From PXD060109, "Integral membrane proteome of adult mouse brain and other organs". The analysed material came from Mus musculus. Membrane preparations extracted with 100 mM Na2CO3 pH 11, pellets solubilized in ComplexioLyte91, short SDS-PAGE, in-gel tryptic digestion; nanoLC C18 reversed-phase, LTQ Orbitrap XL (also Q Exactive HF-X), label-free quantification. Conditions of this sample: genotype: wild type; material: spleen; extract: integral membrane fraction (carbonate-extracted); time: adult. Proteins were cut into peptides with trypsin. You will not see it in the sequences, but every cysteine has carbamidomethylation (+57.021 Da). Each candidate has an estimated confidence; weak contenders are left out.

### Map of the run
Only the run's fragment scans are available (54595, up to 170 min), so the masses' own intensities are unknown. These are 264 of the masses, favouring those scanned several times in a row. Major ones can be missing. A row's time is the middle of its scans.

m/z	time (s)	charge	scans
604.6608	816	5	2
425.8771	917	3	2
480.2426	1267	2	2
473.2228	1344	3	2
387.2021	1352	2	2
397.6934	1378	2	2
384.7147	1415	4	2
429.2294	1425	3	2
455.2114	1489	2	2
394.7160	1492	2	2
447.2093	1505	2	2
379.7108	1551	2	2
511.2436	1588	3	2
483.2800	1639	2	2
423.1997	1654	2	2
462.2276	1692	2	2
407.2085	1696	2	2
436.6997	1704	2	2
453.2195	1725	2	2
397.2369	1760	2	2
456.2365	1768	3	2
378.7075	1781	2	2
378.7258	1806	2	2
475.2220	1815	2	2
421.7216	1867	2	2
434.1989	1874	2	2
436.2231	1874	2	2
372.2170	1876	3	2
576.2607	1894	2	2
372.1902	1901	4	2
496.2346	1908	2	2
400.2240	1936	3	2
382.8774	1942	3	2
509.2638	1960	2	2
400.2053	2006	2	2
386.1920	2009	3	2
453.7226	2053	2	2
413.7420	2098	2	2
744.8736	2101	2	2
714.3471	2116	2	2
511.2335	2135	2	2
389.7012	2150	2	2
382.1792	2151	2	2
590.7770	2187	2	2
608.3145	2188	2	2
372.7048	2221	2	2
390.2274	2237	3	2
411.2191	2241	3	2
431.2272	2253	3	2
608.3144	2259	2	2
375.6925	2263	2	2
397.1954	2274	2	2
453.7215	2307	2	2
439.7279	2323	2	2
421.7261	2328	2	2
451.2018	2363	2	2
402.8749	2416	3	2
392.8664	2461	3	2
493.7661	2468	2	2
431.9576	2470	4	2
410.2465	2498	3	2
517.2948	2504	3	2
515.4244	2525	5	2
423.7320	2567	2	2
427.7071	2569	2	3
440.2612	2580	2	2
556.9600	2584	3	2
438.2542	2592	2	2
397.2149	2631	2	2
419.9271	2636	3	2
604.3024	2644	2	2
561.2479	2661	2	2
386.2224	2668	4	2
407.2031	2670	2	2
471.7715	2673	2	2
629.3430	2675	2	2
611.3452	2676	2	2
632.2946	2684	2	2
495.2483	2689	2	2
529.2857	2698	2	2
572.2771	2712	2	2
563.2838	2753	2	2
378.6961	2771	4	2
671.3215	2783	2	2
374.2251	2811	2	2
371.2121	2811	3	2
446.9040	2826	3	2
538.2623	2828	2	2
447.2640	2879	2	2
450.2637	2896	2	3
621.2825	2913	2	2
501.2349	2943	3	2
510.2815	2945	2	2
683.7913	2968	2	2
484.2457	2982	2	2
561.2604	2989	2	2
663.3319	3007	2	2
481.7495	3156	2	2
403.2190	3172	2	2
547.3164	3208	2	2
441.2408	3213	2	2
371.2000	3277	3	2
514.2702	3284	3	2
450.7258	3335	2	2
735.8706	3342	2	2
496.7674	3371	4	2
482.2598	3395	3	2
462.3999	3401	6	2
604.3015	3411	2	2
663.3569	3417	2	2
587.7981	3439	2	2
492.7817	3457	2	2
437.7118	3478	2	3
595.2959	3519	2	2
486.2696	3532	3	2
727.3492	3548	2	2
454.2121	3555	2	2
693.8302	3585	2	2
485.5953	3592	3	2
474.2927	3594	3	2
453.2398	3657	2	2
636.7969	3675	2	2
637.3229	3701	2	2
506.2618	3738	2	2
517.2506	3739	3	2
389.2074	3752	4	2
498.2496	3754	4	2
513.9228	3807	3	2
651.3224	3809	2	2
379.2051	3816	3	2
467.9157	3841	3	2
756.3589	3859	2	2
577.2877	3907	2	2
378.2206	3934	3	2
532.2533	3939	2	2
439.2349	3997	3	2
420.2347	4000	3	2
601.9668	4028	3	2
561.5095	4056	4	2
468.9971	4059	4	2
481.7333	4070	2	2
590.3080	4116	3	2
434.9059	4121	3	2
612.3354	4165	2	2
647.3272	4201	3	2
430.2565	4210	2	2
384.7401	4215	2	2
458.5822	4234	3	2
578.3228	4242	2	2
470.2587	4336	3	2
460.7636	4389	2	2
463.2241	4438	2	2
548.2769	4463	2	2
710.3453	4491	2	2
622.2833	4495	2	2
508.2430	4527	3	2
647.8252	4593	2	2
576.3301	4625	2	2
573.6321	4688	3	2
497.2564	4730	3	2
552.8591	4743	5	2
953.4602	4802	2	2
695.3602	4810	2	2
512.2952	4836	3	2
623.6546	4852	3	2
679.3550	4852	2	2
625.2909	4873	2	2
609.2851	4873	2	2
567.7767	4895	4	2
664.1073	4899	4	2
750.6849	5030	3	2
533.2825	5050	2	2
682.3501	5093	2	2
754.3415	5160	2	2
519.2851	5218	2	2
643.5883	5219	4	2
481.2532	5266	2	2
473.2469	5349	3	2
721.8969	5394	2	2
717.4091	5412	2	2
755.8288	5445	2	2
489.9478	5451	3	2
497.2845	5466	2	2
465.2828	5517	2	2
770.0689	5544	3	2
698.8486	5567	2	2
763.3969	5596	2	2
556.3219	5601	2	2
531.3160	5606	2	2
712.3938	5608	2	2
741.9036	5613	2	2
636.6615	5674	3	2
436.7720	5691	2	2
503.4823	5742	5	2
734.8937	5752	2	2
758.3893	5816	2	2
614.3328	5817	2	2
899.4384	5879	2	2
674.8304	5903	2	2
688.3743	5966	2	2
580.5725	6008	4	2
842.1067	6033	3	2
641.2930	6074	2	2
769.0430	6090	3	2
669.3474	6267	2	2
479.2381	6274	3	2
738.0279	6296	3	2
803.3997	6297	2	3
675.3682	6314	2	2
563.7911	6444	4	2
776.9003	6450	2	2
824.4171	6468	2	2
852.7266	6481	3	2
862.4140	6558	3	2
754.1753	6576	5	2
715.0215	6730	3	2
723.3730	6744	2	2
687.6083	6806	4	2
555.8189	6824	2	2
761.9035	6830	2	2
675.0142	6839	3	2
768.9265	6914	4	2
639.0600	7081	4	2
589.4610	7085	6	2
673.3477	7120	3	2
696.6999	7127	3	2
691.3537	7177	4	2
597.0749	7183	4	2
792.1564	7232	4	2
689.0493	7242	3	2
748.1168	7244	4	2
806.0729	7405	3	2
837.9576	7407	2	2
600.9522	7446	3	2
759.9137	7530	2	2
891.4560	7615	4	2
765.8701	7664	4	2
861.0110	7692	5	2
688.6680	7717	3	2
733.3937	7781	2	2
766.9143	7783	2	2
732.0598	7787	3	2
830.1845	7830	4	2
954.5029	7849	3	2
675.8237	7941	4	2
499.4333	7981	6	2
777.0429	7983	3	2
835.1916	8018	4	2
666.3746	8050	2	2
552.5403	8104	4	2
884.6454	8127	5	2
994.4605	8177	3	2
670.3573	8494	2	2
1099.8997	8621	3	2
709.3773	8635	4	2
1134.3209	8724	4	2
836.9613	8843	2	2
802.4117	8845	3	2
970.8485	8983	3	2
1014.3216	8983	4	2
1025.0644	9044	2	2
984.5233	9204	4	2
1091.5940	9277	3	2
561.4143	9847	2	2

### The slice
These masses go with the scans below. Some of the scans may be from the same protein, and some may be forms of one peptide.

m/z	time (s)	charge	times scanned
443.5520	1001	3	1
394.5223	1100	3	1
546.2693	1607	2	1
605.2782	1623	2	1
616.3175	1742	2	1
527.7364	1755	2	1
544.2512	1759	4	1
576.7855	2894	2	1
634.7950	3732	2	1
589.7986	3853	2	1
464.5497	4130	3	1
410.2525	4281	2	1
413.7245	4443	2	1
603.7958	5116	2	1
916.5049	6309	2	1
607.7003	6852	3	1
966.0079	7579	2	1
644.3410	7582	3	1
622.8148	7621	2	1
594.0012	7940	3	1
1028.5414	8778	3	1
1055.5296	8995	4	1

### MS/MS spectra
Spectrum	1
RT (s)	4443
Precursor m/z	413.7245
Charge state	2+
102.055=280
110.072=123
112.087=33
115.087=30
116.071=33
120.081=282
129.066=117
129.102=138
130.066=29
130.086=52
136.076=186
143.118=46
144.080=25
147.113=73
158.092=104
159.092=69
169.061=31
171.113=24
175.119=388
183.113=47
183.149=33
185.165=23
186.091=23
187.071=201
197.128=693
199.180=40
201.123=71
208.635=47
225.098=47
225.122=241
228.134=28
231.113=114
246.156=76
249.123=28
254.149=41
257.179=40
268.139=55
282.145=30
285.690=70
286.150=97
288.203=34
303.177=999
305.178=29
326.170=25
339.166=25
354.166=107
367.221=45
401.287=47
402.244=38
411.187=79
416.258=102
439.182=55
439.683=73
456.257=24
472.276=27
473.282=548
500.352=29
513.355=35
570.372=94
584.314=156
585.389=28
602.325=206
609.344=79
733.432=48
Explained peaks: [(303.177, "y3"), (197.128, "a2"), (473.282, "y5"), (175.119, "y1"), (102.055, "imm. E"), (225.122, "b2"), (602.325, "y6"), (187.071, "int(EG)"), (584.314, "y6-H2O"), (129.066, "int(GA)"), (354.166, "b3"), (158.092, "y1-NH3"), (416.258, "y4"), (286.150, "y3-NH3"), (411.187, "b4"), (246.156, "y2"), (208.635, "y4^2"), (143.118, "int(GL-CO)"), (112.087, "imm. R-NH3"), (169.061, "int(EG-H2O)"), (228.134, "int(GLG)"), (326.170, "a3"), (456.257, "y5-NH3"), (171.113, "int(GL)")]
Sequences that fit:
1. [Gln->pyro-Glu]-QIEGLGAR: 99%
From: Cytoskeleton-associated protein 4 (Ckap4, Q8BMK4)

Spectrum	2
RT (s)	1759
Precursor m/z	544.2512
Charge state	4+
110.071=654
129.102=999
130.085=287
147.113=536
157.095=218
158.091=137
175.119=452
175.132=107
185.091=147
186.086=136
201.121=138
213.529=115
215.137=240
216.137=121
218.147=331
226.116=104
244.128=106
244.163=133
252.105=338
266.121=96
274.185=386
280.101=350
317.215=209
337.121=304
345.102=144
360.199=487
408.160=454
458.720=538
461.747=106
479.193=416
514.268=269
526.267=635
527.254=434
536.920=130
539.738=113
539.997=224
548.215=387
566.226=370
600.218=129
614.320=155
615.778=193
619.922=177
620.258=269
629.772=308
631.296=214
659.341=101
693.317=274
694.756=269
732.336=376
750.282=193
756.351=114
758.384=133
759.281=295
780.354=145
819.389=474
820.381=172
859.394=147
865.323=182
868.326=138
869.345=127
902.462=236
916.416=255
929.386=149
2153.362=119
Explained peaks: [(129.102, "y1-H2O"), (110.071, "imm. H"), (458.720, "y10^2"), (147.113, "y1"), (819.389, "y9"), (408.160, "b5"), (527.254, "y11^2"), (479.193, "b6"), (548.215, "b7-H2O"), (732.336, "y8"), (566.226, "b7"), (280.101, "b3"), (252.105, "a3"), (218.147, "y2"), (629.772, "b14^2"), (337.121, "b4"), (130.085, "y1-NH3"), (620.258, "b21^3+i"), (916.416, "y10"), (539.997, "p-NH3^4"), (157.095, "int(SP-CO)"), (317.215, "y3"), (865.323, "b10"), (619.922, "b21^3"), (929.386, "b21^2"), (185.091, "int(SP)"), (201.121, "y2-NH3"), (186.086, "int(GGA)"), (536.920, "y17^3"), (756.351, "y16^2"), (539.738, "p-H2O^4"), (244.128, "int(DK)"), (266.121, "int(HGA)")]
Sequences that fit:
1. [Formyl]-GGHGAASPSDKGAHPSGGADDVAK: 85%
From: Cytoskeleton-associated protein 4 (Ckap4, Q8BMK4)

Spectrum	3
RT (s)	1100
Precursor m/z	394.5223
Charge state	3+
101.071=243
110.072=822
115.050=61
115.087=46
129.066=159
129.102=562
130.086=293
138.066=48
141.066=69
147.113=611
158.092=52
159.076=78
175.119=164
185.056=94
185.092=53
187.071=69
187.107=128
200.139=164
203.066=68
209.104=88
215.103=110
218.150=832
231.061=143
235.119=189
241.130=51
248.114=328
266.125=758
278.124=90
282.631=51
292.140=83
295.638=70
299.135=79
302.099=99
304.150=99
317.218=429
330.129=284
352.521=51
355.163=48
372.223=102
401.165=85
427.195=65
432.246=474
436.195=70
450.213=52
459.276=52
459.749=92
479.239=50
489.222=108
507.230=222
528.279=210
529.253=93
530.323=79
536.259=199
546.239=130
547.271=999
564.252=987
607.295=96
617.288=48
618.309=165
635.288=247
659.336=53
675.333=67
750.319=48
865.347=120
Compared with scan 2, this peptide measures about 992.43 Da lighter. The peaks in common include that scan's y1, y2 and y3.
Explained peaks: [(547.271, "y5"), (564.252, "b7"), (218.150, "y2"), (110.072, "imm. H"), (266.125, "b3"), (147.113, "y1"), (129.102, "y1-H2O"), (432.246, "y4"), (317.218, "y3"), (248.114, "b3-H2O"), (130.086, "y1-NH3"), (330.129, "int(DDV)"), (635.288, "b8"), (101.071, "a2"), (507.230, "b6"), (536.259, "a7"), (235.119, "int(HP)"), (618.309, "y6"), (200.139, "y2-H2O"), (129.066, "b2"), (231.061, "int(DD)"), (546.239, "b7-H2O"), (187.107, "int(DV-CO)"), (865.347, "b10"), (215.103, "int(DV)"), (489.222, "b6-H2O"), (302.099, "int(ADD)"), (607.295, "a8"), (209.104, "int(AH)"), (401.165, "int(ADDV)"), (299.135, "int(PSGG)"), (159.076, "int(AD-CO)"), (187.071, "int(AD)"), (203.066, "int(DD-CO)"), (675.333, "y7"), (115.050, "int(GG)"), (185.092, "int(PS)"), (450.213, "b5"), (282.631, "b7^2"), (479.239, "a6"), (750.319, "b9")]
Sequences that fit:
1. GAHPSGGADDVAK: 99%
From: Cytoskeleton-associated protein 4 (Ckap4, Q8BMK4)

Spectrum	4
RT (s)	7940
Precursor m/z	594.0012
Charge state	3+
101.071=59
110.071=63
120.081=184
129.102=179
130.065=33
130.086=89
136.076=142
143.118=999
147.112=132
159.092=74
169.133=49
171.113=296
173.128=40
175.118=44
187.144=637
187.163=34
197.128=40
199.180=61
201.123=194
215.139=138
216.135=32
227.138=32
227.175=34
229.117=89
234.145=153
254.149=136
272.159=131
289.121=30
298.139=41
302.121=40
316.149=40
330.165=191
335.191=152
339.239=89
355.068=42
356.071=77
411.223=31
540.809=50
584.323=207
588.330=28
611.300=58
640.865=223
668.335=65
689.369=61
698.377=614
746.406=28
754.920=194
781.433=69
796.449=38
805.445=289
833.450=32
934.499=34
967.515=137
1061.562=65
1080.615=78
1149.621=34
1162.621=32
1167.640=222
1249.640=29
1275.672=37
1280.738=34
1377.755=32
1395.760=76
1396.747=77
Explained peaks: no assignments
Sequences that fit: unknown

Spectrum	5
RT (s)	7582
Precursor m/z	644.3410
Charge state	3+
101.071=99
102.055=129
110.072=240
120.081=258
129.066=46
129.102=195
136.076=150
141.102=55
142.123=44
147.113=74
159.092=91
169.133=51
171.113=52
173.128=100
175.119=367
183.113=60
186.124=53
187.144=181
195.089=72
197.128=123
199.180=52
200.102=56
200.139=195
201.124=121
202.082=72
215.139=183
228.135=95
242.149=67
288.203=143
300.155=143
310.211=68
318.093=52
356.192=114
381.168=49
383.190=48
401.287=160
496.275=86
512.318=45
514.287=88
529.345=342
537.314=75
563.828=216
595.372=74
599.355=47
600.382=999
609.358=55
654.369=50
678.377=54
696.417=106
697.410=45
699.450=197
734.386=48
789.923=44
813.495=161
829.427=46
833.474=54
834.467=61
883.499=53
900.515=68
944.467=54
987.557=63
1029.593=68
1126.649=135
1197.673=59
Explained peaks: [(600.382, "y5"), (175.119, "y1"), (529.345, "y4"), (699.450, "y6"), (215.139, "b2"), (187.144, "a2"), (813.495, "y7"), (401.287, "y3"), (288.203, "y2"), (300.155, "int(IGE)"), (102.055, "imm. E"), (197.128, "b2-H2O"), (201.124, "int(LS)"), (173.128, "int(LS-CO)"), (101.071, "imm. Q"), (514.287, "b5"), (496.275, "b5-H2O"), (202.082, "int(SN)"), (310.211, "b3-H2O"), (242.149, "int(QL)"), (987.557, "y9"), (183.113, "int(LS-H2O)"), (200.102, "int(AQ)"), (609.358, "b6-H2O"), (883.499, "y8-NH3"), (171.113, "int(IG)"), (318.093, "int(SDD)"), (829.427, "b8"), (512.318, "y4-NH3")]
Sequences that fit:
1. LTIGELSDDSSNVAQLIR: 99%
From: Integrin beta-2-like protein (Itgb2l, Q3UV74)

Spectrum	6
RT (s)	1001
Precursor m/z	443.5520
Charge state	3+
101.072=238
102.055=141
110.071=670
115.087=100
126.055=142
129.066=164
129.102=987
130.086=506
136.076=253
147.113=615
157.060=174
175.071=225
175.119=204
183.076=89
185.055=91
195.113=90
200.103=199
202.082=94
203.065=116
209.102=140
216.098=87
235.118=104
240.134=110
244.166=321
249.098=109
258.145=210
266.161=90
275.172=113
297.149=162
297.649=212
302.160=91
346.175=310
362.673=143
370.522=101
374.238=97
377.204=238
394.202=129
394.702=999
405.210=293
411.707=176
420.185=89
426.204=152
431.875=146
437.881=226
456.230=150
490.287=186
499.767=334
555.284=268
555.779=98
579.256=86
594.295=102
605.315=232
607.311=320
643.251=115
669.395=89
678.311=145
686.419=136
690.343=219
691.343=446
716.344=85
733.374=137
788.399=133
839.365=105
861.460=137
Explained peaks: [(129.102, "y1-H2O"), (110.071, "imm. H"), (147.113, "y1"), (130.086, "y1-NH3"), (499.767, "y8^2"), (607.311, "y10^2"), (405.210, "y10^3"), (555.284, "y9-NH3^2"), (377.204, "y3"), (101.072, "imm. Q"), (605.315, "y5"), (437.881, "p-NH3^3"), (175.071, "a2"), (258.145, "y2-H2O"), (490.287, "y4"), (362.673, "b6^2"), (102.055, "imm. E"), (733.374, "y6"), (861.460, "y7"), (203.065, "b2"), (839.365, "b7"), (185.055, "b2-H2O"), (420.185, "b7^2"), (579.256, "b5-NH3"), (716.344, "y6-NH3")]
Sequences that fit:
1. N[Deamidated]SQHKQDLTEK: 95%
From: Cytoskeleton-associated protein 4 (Ckap4, Q8BMK4)

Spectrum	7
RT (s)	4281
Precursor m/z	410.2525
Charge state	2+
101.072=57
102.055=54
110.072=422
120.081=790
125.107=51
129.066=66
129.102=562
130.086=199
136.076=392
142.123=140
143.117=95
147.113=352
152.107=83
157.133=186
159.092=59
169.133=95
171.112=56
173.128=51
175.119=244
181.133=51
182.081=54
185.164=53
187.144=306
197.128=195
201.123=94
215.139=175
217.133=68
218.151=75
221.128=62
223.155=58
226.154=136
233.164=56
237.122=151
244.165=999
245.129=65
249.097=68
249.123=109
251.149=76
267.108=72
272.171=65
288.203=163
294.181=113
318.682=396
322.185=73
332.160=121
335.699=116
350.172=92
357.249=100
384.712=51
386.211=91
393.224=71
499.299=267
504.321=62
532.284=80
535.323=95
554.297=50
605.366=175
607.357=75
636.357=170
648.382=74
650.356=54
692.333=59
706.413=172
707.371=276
Explained peaks: [(244.165, "y2"), (120.081, "imm. F"), (129.102, "y1-H2O"), (147.113, "y1"), (187.144, "a2"), (130.086, "y1-NH3"), (197.128, "b2-H2O"), (215.139, "b2"), (605.366, "y5"), (706.413, "y6"), (226.154, "y2-H2O"), (332.160, "int(TTF-H2O)"), (294.181, "y5-H2O^2"), (357.249, "y3"), (350.172, "int(TTF)"), (504.321, "y4")]
Sequences that fit:
1. LTTFIPK: 99%
From: Integrin beta-2-like protein (Itgb2l, Q3UV74)

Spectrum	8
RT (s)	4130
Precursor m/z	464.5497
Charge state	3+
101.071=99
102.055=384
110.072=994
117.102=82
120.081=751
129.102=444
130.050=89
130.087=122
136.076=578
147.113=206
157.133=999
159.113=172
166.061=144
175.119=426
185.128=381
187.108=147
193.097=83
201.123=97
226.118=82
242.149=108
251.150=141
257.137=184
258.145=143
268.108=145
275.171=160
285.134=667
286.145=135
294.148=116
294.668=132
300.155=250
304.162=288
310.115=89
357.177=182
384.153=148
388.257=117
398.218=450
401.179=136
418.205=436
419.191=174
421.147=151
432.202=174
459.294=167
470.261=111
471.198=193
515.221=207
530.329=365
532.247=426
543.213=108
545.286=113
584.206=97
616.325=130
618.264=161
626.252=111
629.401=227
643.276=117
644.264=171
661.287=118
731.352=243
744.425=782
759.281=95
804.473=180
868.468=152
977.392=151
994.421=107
Explained peaks: [(110.072, "imm. H"), (120.081, "imm. F"), (398.218, "b3"), (418.205, "y3"), (175.119, "y1"), (532.247, "y4"), (102.055, "imm. E"), (304.162, "y2"), (731.352, "b6"), (515.221, "y4-NH3"), (471.198, "int(HFAD)"), (357.177, "b6-H2O^2"), (432.202, "int(FHF)"), (644.264, "y5-NH3"), (977.392, "y8-NH3"), (401.179, "y3-NH3"), (616.325, "b5"), (661.287, "y5"), (643.276, "y5-H2O"), (545.286, "b4"), (994.421, "y8")]
Sequences that fit:
1. LFHFADENNER: 99%
From: Translocating chain-associated membrane protein 2 (Tram2, Q924Z5)
Probably mixed in: ALDVAALQK (2+, m/z 464.78): y1 147.113, b2 185.128, y2 275.171, b3 300.155, y3 388.257, y4 459.294, b5 470.261, y5 530.329, y6 629.401, y7 744.425

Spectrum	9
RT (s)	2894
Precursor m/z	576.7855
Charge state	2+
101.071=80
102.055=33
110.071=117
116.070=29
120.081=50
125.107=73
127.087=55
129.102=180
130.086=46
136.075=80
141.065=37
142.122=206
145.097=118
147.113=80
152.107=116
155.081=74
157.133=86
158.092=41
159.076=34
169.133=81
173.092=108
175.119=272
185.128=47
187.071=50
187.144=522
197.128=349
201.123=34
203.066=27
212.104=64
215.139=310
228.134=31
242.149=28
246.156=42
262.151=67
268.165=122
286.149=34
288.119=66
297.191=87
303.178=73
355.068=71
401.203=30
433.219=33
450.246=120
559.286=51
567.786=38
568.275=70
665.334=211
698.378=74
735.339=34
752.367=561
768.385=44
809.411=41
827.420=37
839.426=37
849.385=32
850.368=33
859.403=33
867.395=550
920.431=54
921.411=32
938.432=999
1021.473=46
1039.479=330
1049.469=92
Explained peaks: [(938.432, "y8"), (752.367, "y6"), (867.395, "y7"), (187.144, "a2"), (197.128, "b2-H2O"), (1039.479, "y9"), (215.139, "b2"), (175.119, "y1"), (665.334, "y5"), (268.165, "b3-H2O"), (450.246, "y3"), (145.097, "int(TA-CO)"), (173.092, "int(TA)"), (101.071, "imm. Q"), (155.081, "int(TA-H2O)"), (303.178, "y2"), (568.275, "p-NH3^2"), (288.119, "int(TAD)"), (120.081, "imm. F"), (187.071, "int(AD)"), (1021.473, "y9-H2O"), (158.092, "y1-NH3"), (159.076, "int(AD-CO)"), (735.339, "y6-NH3"), (286.149, "y2-NH3"), (433.219, "y3-NH3"), (850.368, "y7-NH3"), (849.385, "y7-H2O"), (921.411, "y8-NH3"), (401.203, "b4"), (203.066, "int(DS)")]
Sequences that fit:
1. LTADSSQFQR: 99%
From: Integrin beta-2-like protein (Itgb2l, Q3UV74)

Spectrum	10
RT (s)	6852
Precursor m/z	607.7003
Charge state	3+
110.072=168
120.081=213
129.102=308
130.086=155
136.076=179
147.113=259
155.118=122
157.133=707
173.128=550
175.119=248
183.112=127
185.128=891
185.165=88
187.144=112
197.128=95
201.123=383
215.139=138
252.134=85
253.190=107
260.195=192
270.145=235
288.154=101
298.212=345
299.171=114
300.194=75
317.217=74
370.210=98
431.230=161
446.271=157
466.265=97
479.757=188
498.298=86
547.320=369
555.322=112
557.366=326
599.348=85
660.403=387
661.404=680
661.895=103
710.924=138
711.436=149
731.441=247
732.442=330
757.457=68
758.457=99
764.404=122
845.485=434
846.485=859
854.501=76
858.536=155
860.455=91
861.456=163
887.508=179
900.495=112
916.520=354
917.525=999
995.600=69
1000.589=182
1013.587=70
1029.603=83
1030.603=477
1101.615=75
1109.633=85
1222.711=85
Explained peaks: [(661.404, "y12^2"), (173.128, "a2"), (845.485, "y16-H2O^2"), (201.123, "b2"), (557.366, "y5"), (129.102, "y1-H2O"), (147.113, "y1"), (270.145, "b3-H2O"), (260.195, "y2"), (110.072, "imm. H"), (858.536, "y8"), (130.086, "y1-NH3"), (710.924, "y13^2"), (183.112, "b2-H2O"), (555.322, "y10^2"), (187.144, "y3^2"), (288.154, "b3"), (758.457, "y14-H2O^2"), (498.298, "y9^2"), (1222.711, "y11"), (1109.633, "y10"), (854.501, "y16^2"), (300.194, "int(SIV)"), (995.600, "y9")]
Sequences that fit:
1. LSSIVVLNHSTIPSILK: 99%
From: Integrin beta-2-like protein (Itgb2l, Q3UV74)
Probably mixed in: ALLANALTSALR (2+, m/z 607.37): y1 175.119, b2 185.128, b3 298.212, y4 446.271, y5 547.320, y6 660.403, y7 731.441, y9 916.520, y10 1029.603

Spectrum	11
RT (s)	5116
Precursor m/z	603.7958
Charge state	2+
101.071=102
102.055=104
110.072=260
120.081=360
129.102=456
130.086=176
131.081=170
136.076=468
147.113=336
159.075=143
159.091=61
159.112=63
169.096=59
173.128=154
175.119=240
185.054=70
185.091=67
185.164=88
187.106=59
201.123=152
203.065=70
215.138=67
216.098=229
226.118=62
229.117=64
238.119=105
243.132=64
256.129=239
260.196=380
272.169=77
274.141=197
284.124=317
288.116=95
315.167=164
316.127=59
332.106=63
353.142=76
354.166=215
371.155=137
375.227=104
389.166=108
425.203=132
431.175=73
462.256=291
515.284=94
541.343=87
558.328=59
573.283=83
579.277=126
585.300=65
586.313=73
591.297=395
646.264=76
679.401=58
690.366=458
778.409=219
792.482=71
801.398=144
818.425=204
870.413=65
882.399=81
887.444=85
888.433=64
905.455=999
Explained peaks: [(905.455, "y8"), (690.366, "y6"), (129.102, "y1-H2O"), (591.297, "y5"), (260.196, "y2"), (147.113, "y1"), (284.124, "b3-H2O"), (462.256, "y4"), (216.098, "int(SQ)"), (818.425, "y7"), (274.141, "a3"), (130.086, "y1-NH3"), (315.167, "int(VSQ)"), (201.123, "int(VE-CO)"), (801.398, "y7-NH3"), (371.155, "b4-H2O"), (389.166, "b4"), (375.227, "y3"), (102.055, "imm. E"), (101.071, "imm. Q"), (887.444, "y8-H2O"), (573.283, "y5-H2O"), (431.175, "int(VESD)"), (203.065, "b2"), (185.054, "b2-H2O"), (888.433, "y8-NH3"), (229.117, "int(VE)"), (332.106, "int(ESD)"), (159.112, "int(SV-CO)"), (169.096, "int(SV-H2O)"), (187.106, "int(SV)")]
Sequences that fit:
1. [Formyl]-SSVSQVESDLK: 75%
2. S[Formyl]SVSQVESDLK: 10%
3. SS[Formyl]VSQVESDLK: 10%
From: Cytoskeleton-associated protein 4 (Ckap4, Q8BMK4)

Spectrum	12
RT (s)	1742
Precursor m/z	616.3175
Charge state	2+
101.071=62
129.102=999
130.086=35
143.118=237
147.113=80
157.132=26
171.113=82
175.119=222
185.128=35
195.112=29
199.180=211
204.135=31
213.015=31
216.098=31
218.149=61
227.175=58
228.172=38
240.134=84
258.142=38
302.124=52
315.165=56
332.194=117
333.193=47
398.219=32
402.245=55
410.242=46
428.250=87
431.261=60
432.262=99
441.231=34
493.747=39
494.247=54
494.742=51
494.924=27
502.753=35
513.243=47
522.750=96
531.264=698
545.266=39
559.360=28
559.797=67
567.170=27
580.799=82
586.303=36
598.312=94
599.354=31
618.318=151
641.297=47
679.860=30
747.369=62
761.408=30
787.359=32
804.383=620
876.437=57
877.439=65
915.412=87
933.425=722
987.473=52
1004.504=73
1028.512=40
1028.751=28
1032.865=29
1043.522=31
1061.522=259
Explained peaks: [(933.425, "y8"), (531.264, "y9^2"), (804.383, "y7"), (1061.522, "y9"), (143.118, "a2"), (175.119, "y1"), (618.318, "y5"), (522.750, "y9-NH3^2"), (428.250, "b4"), (915.412, "y8-H2O"), (580.799, "y10^2"), (171.113, "b2"), (747.369, "y6"), (315.165, "int(KEG)"), (402.245, "y3"), (410.242, "b4-H2O"), (228.172, "int(VK)"), (787.359, "y7-NH3")]
Sequences that fit:
1. AVKEGESELNR: 99%
From: Cytoskeleton-associated protein 4 (Ckap4, Q8BMK4)

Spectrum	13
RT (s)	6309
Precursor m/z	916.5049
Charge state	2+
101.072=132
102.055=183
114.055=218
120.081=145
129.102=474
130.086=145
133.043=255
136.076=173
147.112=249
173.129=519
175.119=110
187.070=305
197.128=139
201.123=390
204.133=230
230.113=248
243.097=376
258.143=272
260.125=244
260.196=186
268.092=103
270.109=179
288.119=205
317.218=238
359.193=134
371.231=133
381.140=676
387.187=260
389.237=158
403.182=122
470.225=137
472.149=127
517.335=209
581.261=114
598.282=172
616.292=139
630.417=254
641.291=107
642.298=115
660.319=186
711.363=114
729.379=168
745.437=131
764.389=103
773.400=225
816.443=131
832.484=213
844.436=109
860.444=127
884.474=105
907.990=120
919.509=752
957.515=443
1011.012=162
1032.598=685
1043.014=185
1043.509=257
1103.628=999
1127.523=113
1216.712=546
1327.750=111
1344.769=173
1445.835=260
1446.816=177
Explained peaks: [(1103.628, "y10"), (919.509, "y8"), (1032.598, "y9"), (1216.712, "y11"), (173.129, "a2"), (129.102, "y1-H2O"), (201.123, "b2"), (187.070, "int(GE)"), (258.143, "b3"), (1445.835, "y13"), (387.187, "b4"), (630.417, "y5"), (147.112, "y1"), (230.113, "int(TQ)"), (832.484, "y7"), (517.335, "y4"), (288.119, "int(GET)"), (260.196, "y2"), (102.055, "imm. E"), (270.109, "int(GET-H2O)"), (1344.769, "y12"), (598.282, "b6-H2O"), (729.379, "b7"), (389.237, "y3"), (130.086, "y1-NH3"), (616.292, "b6"), (470.225, "b5-H2O"), (359.193, "a4"), (371.231, "y3-H2O"), (101.072, "imm. Q"), (745.437, "y6"), (816.443, "y15^2"), (403.182, "int(LSSD)"), (907.990, "p-NH3^2"), (711.363, "b7-H2O"), (1327.750, "y12-NH3")]
Sequences that fit:
1. SLGETQLALSSDLKELK: 99%
From: Cytoskeleton-associated protein 4 (Ckap4, Q8BMK4)

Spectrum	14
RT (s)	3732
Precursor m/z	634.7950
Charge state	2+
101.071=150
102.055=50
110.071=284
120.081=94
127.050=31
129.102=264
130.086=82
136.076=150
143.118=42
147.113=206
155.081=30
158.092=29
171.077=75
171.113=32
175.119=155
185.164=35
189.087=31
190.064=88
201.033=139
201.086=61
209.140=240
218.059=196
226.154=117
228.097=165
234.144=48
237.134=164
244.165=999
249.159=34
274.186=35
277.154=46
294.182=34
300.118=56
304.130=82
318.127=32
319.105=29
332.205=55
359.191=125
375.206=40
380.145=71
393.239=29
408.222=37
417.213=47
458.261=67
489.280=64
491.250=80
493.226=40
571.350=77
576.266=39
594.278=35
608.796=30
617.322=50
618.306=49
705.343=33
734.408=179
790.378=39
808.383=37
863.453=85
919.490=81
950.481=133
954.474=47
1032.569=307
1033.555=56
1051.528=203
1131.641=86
Explained peaks: [(244.165, "y2"), (129.102, "y1-H2O"), (147.113, "y1"), (1051.528, "y9"), (218.059, "b2"), (734.408, "y6"), (136.076, "imm. Y"), (950.481, "y8"), (359.191, "y3"), (226.154, "y2-H2O"), (190.064, "a2"), (863.453, "y7"), (130.086, "y1-NH3"), (491.250, "int(YLVD)"), (571.350, "y5"), (171.077, "int(TS-H2O)"), (380.145, "int(SEY)"), (458.261, "y4"), (300.118, "int(TSE-H2O)"), (102.055, "imm. E"), (277.154, "int(YL)"), (493.226, "int(SEYL)"), (249.159, "int(YL-CO)"), (318.127, "int(TSE)"), (189.087, "int(TS)"), (319.105, "b3")]
Sequences that fit:
1. GCTSEYLVDPK: 99%
From: Integrin beta-2-like protein (Itgb2l, Q3UV74)

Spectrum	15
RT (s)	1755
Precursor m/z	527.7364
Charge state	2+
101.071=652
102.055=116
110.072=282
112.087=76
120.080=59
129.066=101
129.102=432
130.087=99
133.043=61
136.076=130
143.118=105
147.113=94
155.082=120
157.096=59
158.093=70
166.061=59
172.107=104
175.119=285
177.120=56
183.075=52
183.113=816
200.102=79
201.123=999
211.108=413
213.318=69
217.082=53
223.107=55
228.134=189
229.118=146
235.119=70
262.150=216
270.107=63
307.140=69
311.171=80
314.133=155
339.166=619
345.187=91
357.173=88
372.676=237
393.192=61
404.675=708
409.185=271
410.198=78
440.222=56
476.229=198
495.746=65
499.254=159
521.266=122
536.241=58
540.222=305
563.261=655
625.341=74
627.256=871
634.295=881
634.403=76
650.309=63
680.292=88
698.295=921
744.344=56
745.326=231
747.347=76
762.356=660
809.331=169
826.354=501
Explained peaks: [(201.123, "a2"), (698.295, "y6"), (634.295, "y6-CH4SO"), (627.256, "y5"), (404.675, "y7-H2O^2"), (762.356, "y7-CH4SO"), (563.261, "y5-CH4SO"), (101.071, "imm. Q"), (339.166, "b3-H2O"), (826.354, "y7"), (211.108, "b2-H2O"), (540.222, "y4"), (175.119, "y1"), (409.185, "y3"), (262.150, "y2"), (476.229, "y4-CH4SO"), (228.134, "int(VQ)"), (809.331, "y7-NH3"), (314.133, "y5^2"), (229.118, "b2"), (102.055, "a1"), (172.107, "int(QA-CO)"), (345.187, "y3-CH4SO"), (357.173, "b3"), (680.292, "y6-H2O"), (200.102, "int(QA)"), (410.198, "b4-H2O"), (112.087, "imm. R-NH3"), (158.093, "y1-NH3")]
Sequences that fit:
1. EVQASMM[Oxidation]SR: 65%
2. EVQASM[Oxidation]MSR: 35%
From: Cytoskeleton-associated protein 4 (Ckap4, Q8BMK4)

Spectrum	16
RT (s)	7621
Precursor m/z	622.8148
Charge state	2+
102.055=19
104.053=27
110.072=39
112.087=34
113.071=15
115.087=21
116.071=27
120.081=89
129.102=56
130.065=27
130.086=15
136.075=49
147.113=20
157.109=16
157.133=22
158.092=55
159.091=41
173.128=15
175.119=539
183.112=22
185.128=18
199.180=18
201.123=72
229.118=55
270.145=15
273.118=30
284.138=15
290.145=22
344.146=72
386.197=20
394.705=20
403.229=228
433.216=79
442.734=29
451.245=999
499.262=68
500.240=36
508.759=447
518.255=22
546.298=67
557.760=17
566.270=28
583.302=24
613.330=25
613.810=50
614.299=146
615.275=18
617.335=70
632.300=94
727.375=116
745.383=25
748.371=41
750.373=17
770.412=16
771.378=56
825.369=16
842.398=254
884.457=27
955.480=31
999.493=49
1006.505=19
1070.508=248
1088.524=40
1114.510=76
Explained peaks: [(451.245, "y7^2"), (175.119, "y1"), (508.759, "y8^2"), (842.398, "b7"), (1070.508, "b9"), (403.229, "y3"), (614.299, "p-NH3^2"), (727.375, "b6"), (632.300, "y5"), (1114.510, "y9-NH3"), (201.123, "a2"), (344.146, "b3"), (499.262, "int(DLRN)"), (771.378, "y6-NH3"), (229.118, "b2"), (158.092, "y1-NH3"), (613.810, "p-H2O^2"), (999.493, "y8-NH3"), (500.240, "y4-H2O"), (112.087, "imm. R-NH3"), (955.480, "b8"), (273.118, "y2-NH3"), (442.734, "y7-NH3^2"), (566.270, "y9^2"), (884.457, "y7-NH3"), (613.330, "b5"), (518.255, "y4"), (290.145, "y2"), (394.705, "y6^2"), (615.275, "y5-NH3"), (557.760, "y9-NH3^2"), (825.369, "b7-NH3"), (157.109, "y1-H2O")]
Sequences that fit:
1. LDDLRNDLDR: 99%
From: Cytoskeleton-associated protein 4 (Ckap4, Q8BMK4)

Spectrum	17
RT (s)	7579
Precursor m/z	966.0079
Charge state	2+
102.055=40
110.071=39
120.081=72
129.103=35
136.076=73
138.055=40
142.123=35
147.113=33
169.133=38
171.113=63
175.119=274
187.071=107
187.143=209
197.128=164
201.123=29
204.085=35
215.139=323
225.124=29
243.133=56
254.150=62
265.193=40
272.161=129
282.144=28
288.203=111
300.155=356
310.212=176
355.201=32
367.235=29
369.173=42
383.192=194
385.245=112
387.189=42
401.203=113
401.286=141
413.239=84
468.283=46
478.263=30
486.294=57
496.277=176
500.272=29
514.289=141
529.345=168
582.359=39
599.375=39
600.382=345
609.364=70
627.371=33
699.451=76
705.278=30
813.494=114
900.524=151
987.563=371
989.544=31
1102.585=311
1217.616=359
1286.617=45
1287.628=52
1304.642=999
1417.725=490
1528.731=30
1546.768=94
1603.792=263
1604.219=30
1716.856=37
Same neutral mass as scan 5, in a different charge state and at about the same time. Recurring here: that scan's y1, y2, y3, y4, y5, y6, y7 and y9.
Explained peaks: [(1304.642, "y12"), (1417.725, "y13"), (987.563, "y9"), (1217.616, "y11"), (300.155, "int(IGE)"), (600.382, "y5"), (215.139, "b2"), (1102.585, "y10"), (175.119, "y1"), (1603.792, "y15"), (187.143, "a2"), (310.212, "b3-H2O"), (496.277, "b5-H2O"), (529.345, "y4"), (197.128, "b2-H2O"), (900.524, "y8"), (401.286, "y3"), (514.289, "b5"), (272.161, "int(TIG)"), (813.494, "y7"), (401.203, "int(TIGE)"), (385.245, "b4"), (288.203, "y2"), (187.071, "int(GE)"), (1546.768, "y14"), (413.239, "int(IGEL)"), (699.451, "y6"), (609.364, "b6-H2O"), (171.113, "int(IG)"), (254.150, "int(TIG-H2O)"), (486.294, "a5"), (243.133, "int(EL)"), (1287.628, "y12-NH3"), (387.189, "int(GELS)"), (102.055, "imm. E"), (599.375, "a6"), (627.371, "b6"), (367.235, "b4-H2O"), (225.124, "int(EL-H2O)"), (201.123, "int(LS)"), (282.144, "int(IGE-H2O)")]
Sequences that fit:
1. LTIGELSDDSSNVAQLIR: 99%
From: Integrin beta-2-like protein (Itgb2l, Q3UV74)

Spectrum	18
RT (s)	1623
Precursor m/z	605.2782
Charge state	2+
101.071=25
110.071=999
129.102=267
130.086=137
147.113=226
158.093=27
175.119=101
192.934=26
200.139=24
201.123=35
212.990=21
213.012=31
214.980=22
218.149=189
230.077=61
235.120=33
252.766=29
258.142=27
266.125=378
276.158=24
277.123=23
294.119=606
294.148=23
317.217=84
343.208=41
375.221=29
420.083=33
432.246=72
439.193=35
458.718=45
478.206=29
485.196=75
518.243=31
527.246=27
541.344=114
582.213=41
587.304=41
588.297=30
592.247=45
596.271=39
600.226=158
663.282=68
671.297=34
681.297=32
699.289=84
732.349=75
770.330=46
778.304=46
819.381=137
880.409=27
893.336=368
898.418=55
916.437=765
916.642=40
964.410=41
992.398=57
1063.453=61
Relative to scan 3, this peptide measures about 28.00 Da heavier. Shared peaks include scan 3's y1, y2, y3 and y4. Moved by the same mass: that scan's b3 to 294.119, b5 to 478.206, b7 to 592.247, b8 to 663.282, b9 to 778.304.
Explained peaks: [(110.071, "imm. H"), (916.437, "y10"), (294.119, "b3"), (266.125, "a3"), (893.336, "b10"), (129.102, "y1-H2O"), (147.113, "y1"), (218.149, "y2"), (819.381, "y9"), (130.086, "y1-NH3"), (317.217, "y3"), (485.196, "int(PSGGAD)"), (732.349, "y8"), (432.246, "y4"), (663.282, "b8"), (1063.453, "b12"), (992.398, "b11"), (898.418, "y10-H2O"), (778.304, "b9"), (458.718, "y10^2"), (592.247, "b7"), (964.410, "a11"), (596.271, "p-H2O^2"), (201.123, "y2-NH3"), (235.120, "int(HP)"), (518.243, "y11-H2O^2"), (478.206, "b5"), (527.246, "y11^2"), (200.139, "y2-H2O")]
Sequences that fit:
1. [Formyl]-GAHPSGGADDVAK: 85%
From: Cytoskeleton-associated protein 4 (Ckap4, Q8BMK4)

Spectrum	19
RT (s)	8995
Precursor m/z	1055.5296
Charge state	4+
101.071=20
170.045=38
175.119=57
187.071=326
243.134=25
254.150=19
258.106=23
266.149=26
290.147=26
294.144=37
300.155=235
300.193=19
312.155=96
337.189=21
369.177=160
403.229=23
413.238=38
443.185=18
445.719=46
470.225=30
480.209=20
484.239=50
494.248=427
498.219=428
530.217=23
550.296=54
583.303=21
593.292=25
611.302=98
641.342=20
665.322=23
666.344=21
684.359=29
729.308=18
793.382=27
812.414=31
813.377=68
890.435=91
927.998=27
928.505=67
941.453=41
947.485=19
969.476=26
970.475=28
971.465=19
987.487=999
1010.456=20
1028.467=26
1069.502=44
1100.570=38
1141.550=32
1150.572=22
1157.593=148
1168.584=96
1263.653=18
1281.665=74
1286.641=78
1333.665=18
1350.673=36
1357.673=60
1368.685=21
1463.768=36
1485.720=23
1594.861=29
Explained peaks: [(987.487, "y8"), (498.219, "b5"), (494.248, "y8^2"), (187.071, "int(GE)"), (300.155, "int(LGE)"), (369.177, "b4"), (1157.593, "y10"), (611.302, "b6"), (312.155, "b3"), (890.435, "y7"), (1286.641, "y11"), (1357.673, "y12"), (175.119, "y1"), (550.296, "y4"), (484.239, "int(PGTVE)"), (445.719, "y7^2"), (413.238, "int(LGEL)"), (1100.570, "y9"), (294.144, "b3-H2O"), (470.225, "a5"), (970.475, "y8-H2O+i"), (793.382, "y6"), (290.147, "y2"), (969.476, "y8-H2O"), (243.134, "int(EL)"), (593.292, "b6-H2O"), (665.322, "y5"), (1485.720, "y13"), (258.106, "int(QE)"), (403.229, "y3"), (480.209, "b5-H2O"), (101.071, "imm. Q"), (947.485, "b10-H2O"), (300.193, "int(VLS)"), (443.185, "int(QDQA)")]
Sequences that fit:
1. [Gln->pyro-Glu]-QSLGELPGTVESLQEQVLSLLSQDQAQAEGLPPQDFLDR: 90%
From: Cytoskeleton-associated protein 4 (Ckap4, Q8BMK4)

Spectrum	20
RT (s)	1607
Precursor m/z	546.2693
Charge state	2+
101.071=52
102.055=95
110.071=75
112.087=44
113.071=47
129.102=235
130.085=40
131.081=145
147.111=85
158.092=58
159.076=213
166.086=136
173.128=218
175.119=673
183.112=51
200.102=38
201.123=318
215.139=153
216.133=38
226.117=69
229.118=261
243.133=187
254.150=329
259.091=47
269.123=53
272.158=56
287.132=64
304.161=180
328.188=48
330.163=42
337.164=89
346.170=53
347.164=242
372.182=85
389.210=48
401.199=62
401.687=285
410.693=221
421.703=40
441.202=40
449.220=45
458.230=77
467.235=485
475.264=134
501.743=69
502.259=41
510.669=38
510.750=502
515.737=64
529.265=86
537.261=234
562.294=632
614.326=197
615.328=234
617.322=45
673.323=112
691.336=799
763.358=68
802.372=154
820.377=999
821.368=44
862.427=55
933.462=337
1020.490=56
Explained peaks: [(820.377, "y7"), (691.336, "y6"), (175.119, "y1"), (562.294, "y5"), (510.750, "y9^2"), (467.235, "y8^2"), (933.462, "y8"), (254.150, "b3-H2O"), (201.123, "int(SL)"), (401.687, "y7-H2O^2"), (347.164, "y3"), (537.261, "p-H2O^2"), (410.693, "y7^2"), (173.128, "int(SL-CO)"), (159.076, "b2"), (243.133, "int(LE)"), (802.372, "y7-H2O"), (215.139, "int(LE-CO)"), (131.081, "a2"), (475.264, "y4"), (673.323, "y6-H2O"), (102.055, "imm. E"), (337.164, "y6-H2O^2"), (458.230, "y4-NH3"), (501.743, "y9-H2O^2"), (401.199, "b4"), (158.092, "y1-NH3"), (272.158, "b3"), (1020.490, "y9"), (346.170, "y6^2"), (183.112, "int(SL-H2O)"), (259.091, "int(EE)"), (112.087, "imm. R-NH3"), (330.163, "int(SLE)"), (216.133, "int(SK)")]
Sequences that fit:
1. ASLEESKGDR: 99%
From: Cytoskeleton-associated protein 4 (Ckap4, Q8BMK4)

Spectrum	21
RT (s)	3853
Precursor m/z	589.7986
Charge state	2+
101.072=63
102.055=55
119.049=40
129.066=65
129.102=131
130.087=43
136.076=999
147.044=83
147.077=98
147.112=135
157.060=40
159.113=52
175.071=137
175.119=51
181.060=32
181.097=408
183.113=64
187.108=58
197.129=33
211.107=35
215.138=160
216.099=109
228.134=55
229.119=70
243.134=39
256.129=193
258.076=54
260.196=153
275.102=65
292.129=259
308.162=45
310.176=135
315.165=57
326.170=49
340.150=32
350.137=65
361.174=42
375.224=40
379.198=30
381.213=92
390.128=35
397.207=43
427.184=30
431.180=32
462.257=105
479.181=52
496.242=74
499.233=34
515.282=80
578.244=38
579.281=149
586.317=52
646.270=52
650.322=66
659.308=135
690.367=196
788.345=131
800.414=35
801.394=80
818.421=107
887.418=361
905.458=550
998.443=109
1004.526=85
Explained peaks: [(905.458, "y8"), (690.367, "y6"), (256.129, "b3-H2O"), (260.196, "y2"), (175.071, "b2"), (147.112, "y1"), (129.102, "y1-H2O"), (818.421, "y7"), (462.257, "y4"), (147.077, "a2"), (1004.526, "y9"), (801.394, "y7-NH3"), (101.072, "imm. Q"), (315.165, "int(VSQ)"), (102.055, "imm. E"), (130.087, "y1-NH3"), (361.174, "b4"), (157.060, "b2-H2O"), (375.224, "y3"), (800.414, "y7-H2O"), (431.180, "int(VESD)")]
Sequences that fit:
1. SSVSQVESDLK: 99%
From: Cytoskeleton-associated protein 4 (Ckap4, Q8BMK4)

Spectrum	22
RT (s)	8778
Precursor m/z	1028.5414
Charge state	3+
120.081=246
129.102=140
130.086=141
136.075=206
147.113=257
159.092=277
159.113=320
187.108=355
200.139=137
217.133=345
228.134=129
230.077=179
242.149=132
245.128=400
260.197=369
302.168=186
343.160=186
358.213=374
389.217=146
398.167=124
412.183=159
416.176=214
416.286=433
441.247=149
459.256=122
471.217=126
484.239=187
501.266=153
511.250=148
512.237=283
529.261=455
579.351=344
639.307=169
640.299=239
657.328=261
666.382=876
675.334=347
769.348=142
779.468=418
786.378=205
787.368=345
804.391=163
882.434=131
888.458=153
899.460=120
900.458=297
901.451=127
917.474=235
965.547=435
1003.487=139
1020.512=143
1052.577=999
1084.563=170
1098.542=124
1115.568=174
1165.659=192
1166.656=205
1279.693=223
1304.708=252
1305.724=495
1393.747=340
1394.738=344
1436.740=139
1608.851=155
Explained peaks: [(1052.577, "y9"), (666.382, "y6"), (529.261, "b5"), (965.547, "y8"), (416.286, "y4"), (779.468, "y7"), (245.128, "int(PF)"), (358.213, "int(FLP)"), (260.197, "y2"), (187.108, "b2"), (675.334, "int(PFLTTD)"), (217.133, "int(PF-CO)"), (787.368, "b7-NH3"), (579.351, "y5"), (1394.738, "y12+i"), (1393.747, "y12"), (159.113, "a2"), (512.237, "b5-NH3"), (159.092, "imm. W"), (657.328, "b6"), (147.113, "y1"), (120.081, "imm. F"), (640.299, "b6-NH3"), (917.474, "b8"), (1279.693, "y11"), (416.176, "b4"), (136.075, "imm. Y"), (786.378, "b7-H2O"), (1166.656, "y10+i"), (1165.659, "y10"), (343.160, "int(DNI)"), (230.077, "int(DN)"), (639.307, "b6-H2O"), (804.391, "b7"), (501.266, "a5"), (441.247, "int(VNNL)"), (511.250, "b5-H2O"), (389.217, "int(IQF)"), (130.086, "y1-NH3"), (129.102, "y1-H2O"), (200.139, "int(NI-CO)"), (242.149, "int(IQ)"), (228.134, "int(NI)"), (471.217, "int(DNIQ)"), (398.167, "b4-H2O"), (459.256, "int(PFLT)"), (899.460, "b8-H2O")]
Sequences that fit:
1. SVDNIQFLPFLTTDVNNLSWLSYGVLK: 99%
From: Sugar transporter SWEET1 (Slc50a1, Q9CXK4)

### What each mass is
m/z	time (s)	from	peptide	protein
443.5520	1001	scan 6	N[Deamidated]SQHKQDLTEK	Ckap4
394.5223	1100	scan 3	GAHPSGGADDVAK	Ckap4
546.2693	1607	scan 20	ASLEESKGDR	Ckap4
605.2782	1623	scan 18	[Formyl]-GAHPSGGADDVAK	Ckap4
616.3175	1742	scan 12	AVKEGESELNR	Ckap4
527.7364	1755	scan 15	EVQASMM[Oxidation]SR (site uncertain)	Ckap4
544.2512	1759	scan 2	[Formyl]-GGHGAASPSDKGAHPSGGADDVAK	Ckap4
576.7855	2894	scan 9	LTADSSQFQR	Itgb2l
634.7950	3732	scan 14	GCTSEYLVDPK	Itgb2l
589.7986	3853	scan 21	SSVSQVESDLK	Ckap4
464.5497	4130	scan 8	LFHFADENNER	Tram2
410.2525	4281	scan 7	LTTFIPK	Itgb2l
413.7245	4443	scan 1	[Gln->pyro-Glu]-QIEGLGAR	Ckap4
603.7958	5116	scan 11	[Formyl]-SSVSQVESDLK (site uncertain)	Ckap4
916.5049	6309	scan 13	SLGETQLALSSDLKELK	Ckap4
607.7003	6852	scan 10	LSSIVVLNHSTIPSILK	Itgb2l
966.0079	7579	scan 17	LTIGELSDDSSNVAQLIR	Itgb2l
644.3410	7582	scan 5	LTIGELSDDSSNVAQLIR	Itgb2l
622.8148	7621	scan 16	LDDLRNDLDR	Ckap4
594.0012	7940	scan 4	unknown	-
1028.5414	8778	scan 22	SVDNIQFLPFLTTDVNNLSWLSYGVLK	Slc50a1
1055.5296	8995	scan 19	[Gln->pyro-Glu]-QSLGELPGTVESLQEQVLSLLSQDQAQAEGLPPQDFLDR	Ckap4

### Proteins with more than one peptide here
- Scans 1, 2, 3, 6, 11, 12, 13, 15, 16, 18, 19, 20 and 21: 11 peptides of Cytoskeleton-associated protein 4 (Ckap4, Q8BMK4). These scans cover residues 11-34, 157-178, 253-262, 275-283, 385-392, 450-505, 514-524 and 554-563 of its 575 residues.
- Scans 5, 7, 9, 10, 14 and 17: 5 peptides of Integrin beta-2-like protein (Itgb2l, Q3UV74). These scans cover residues 72-82, 182-191, 305-329 and 335-351 of its 738 residues.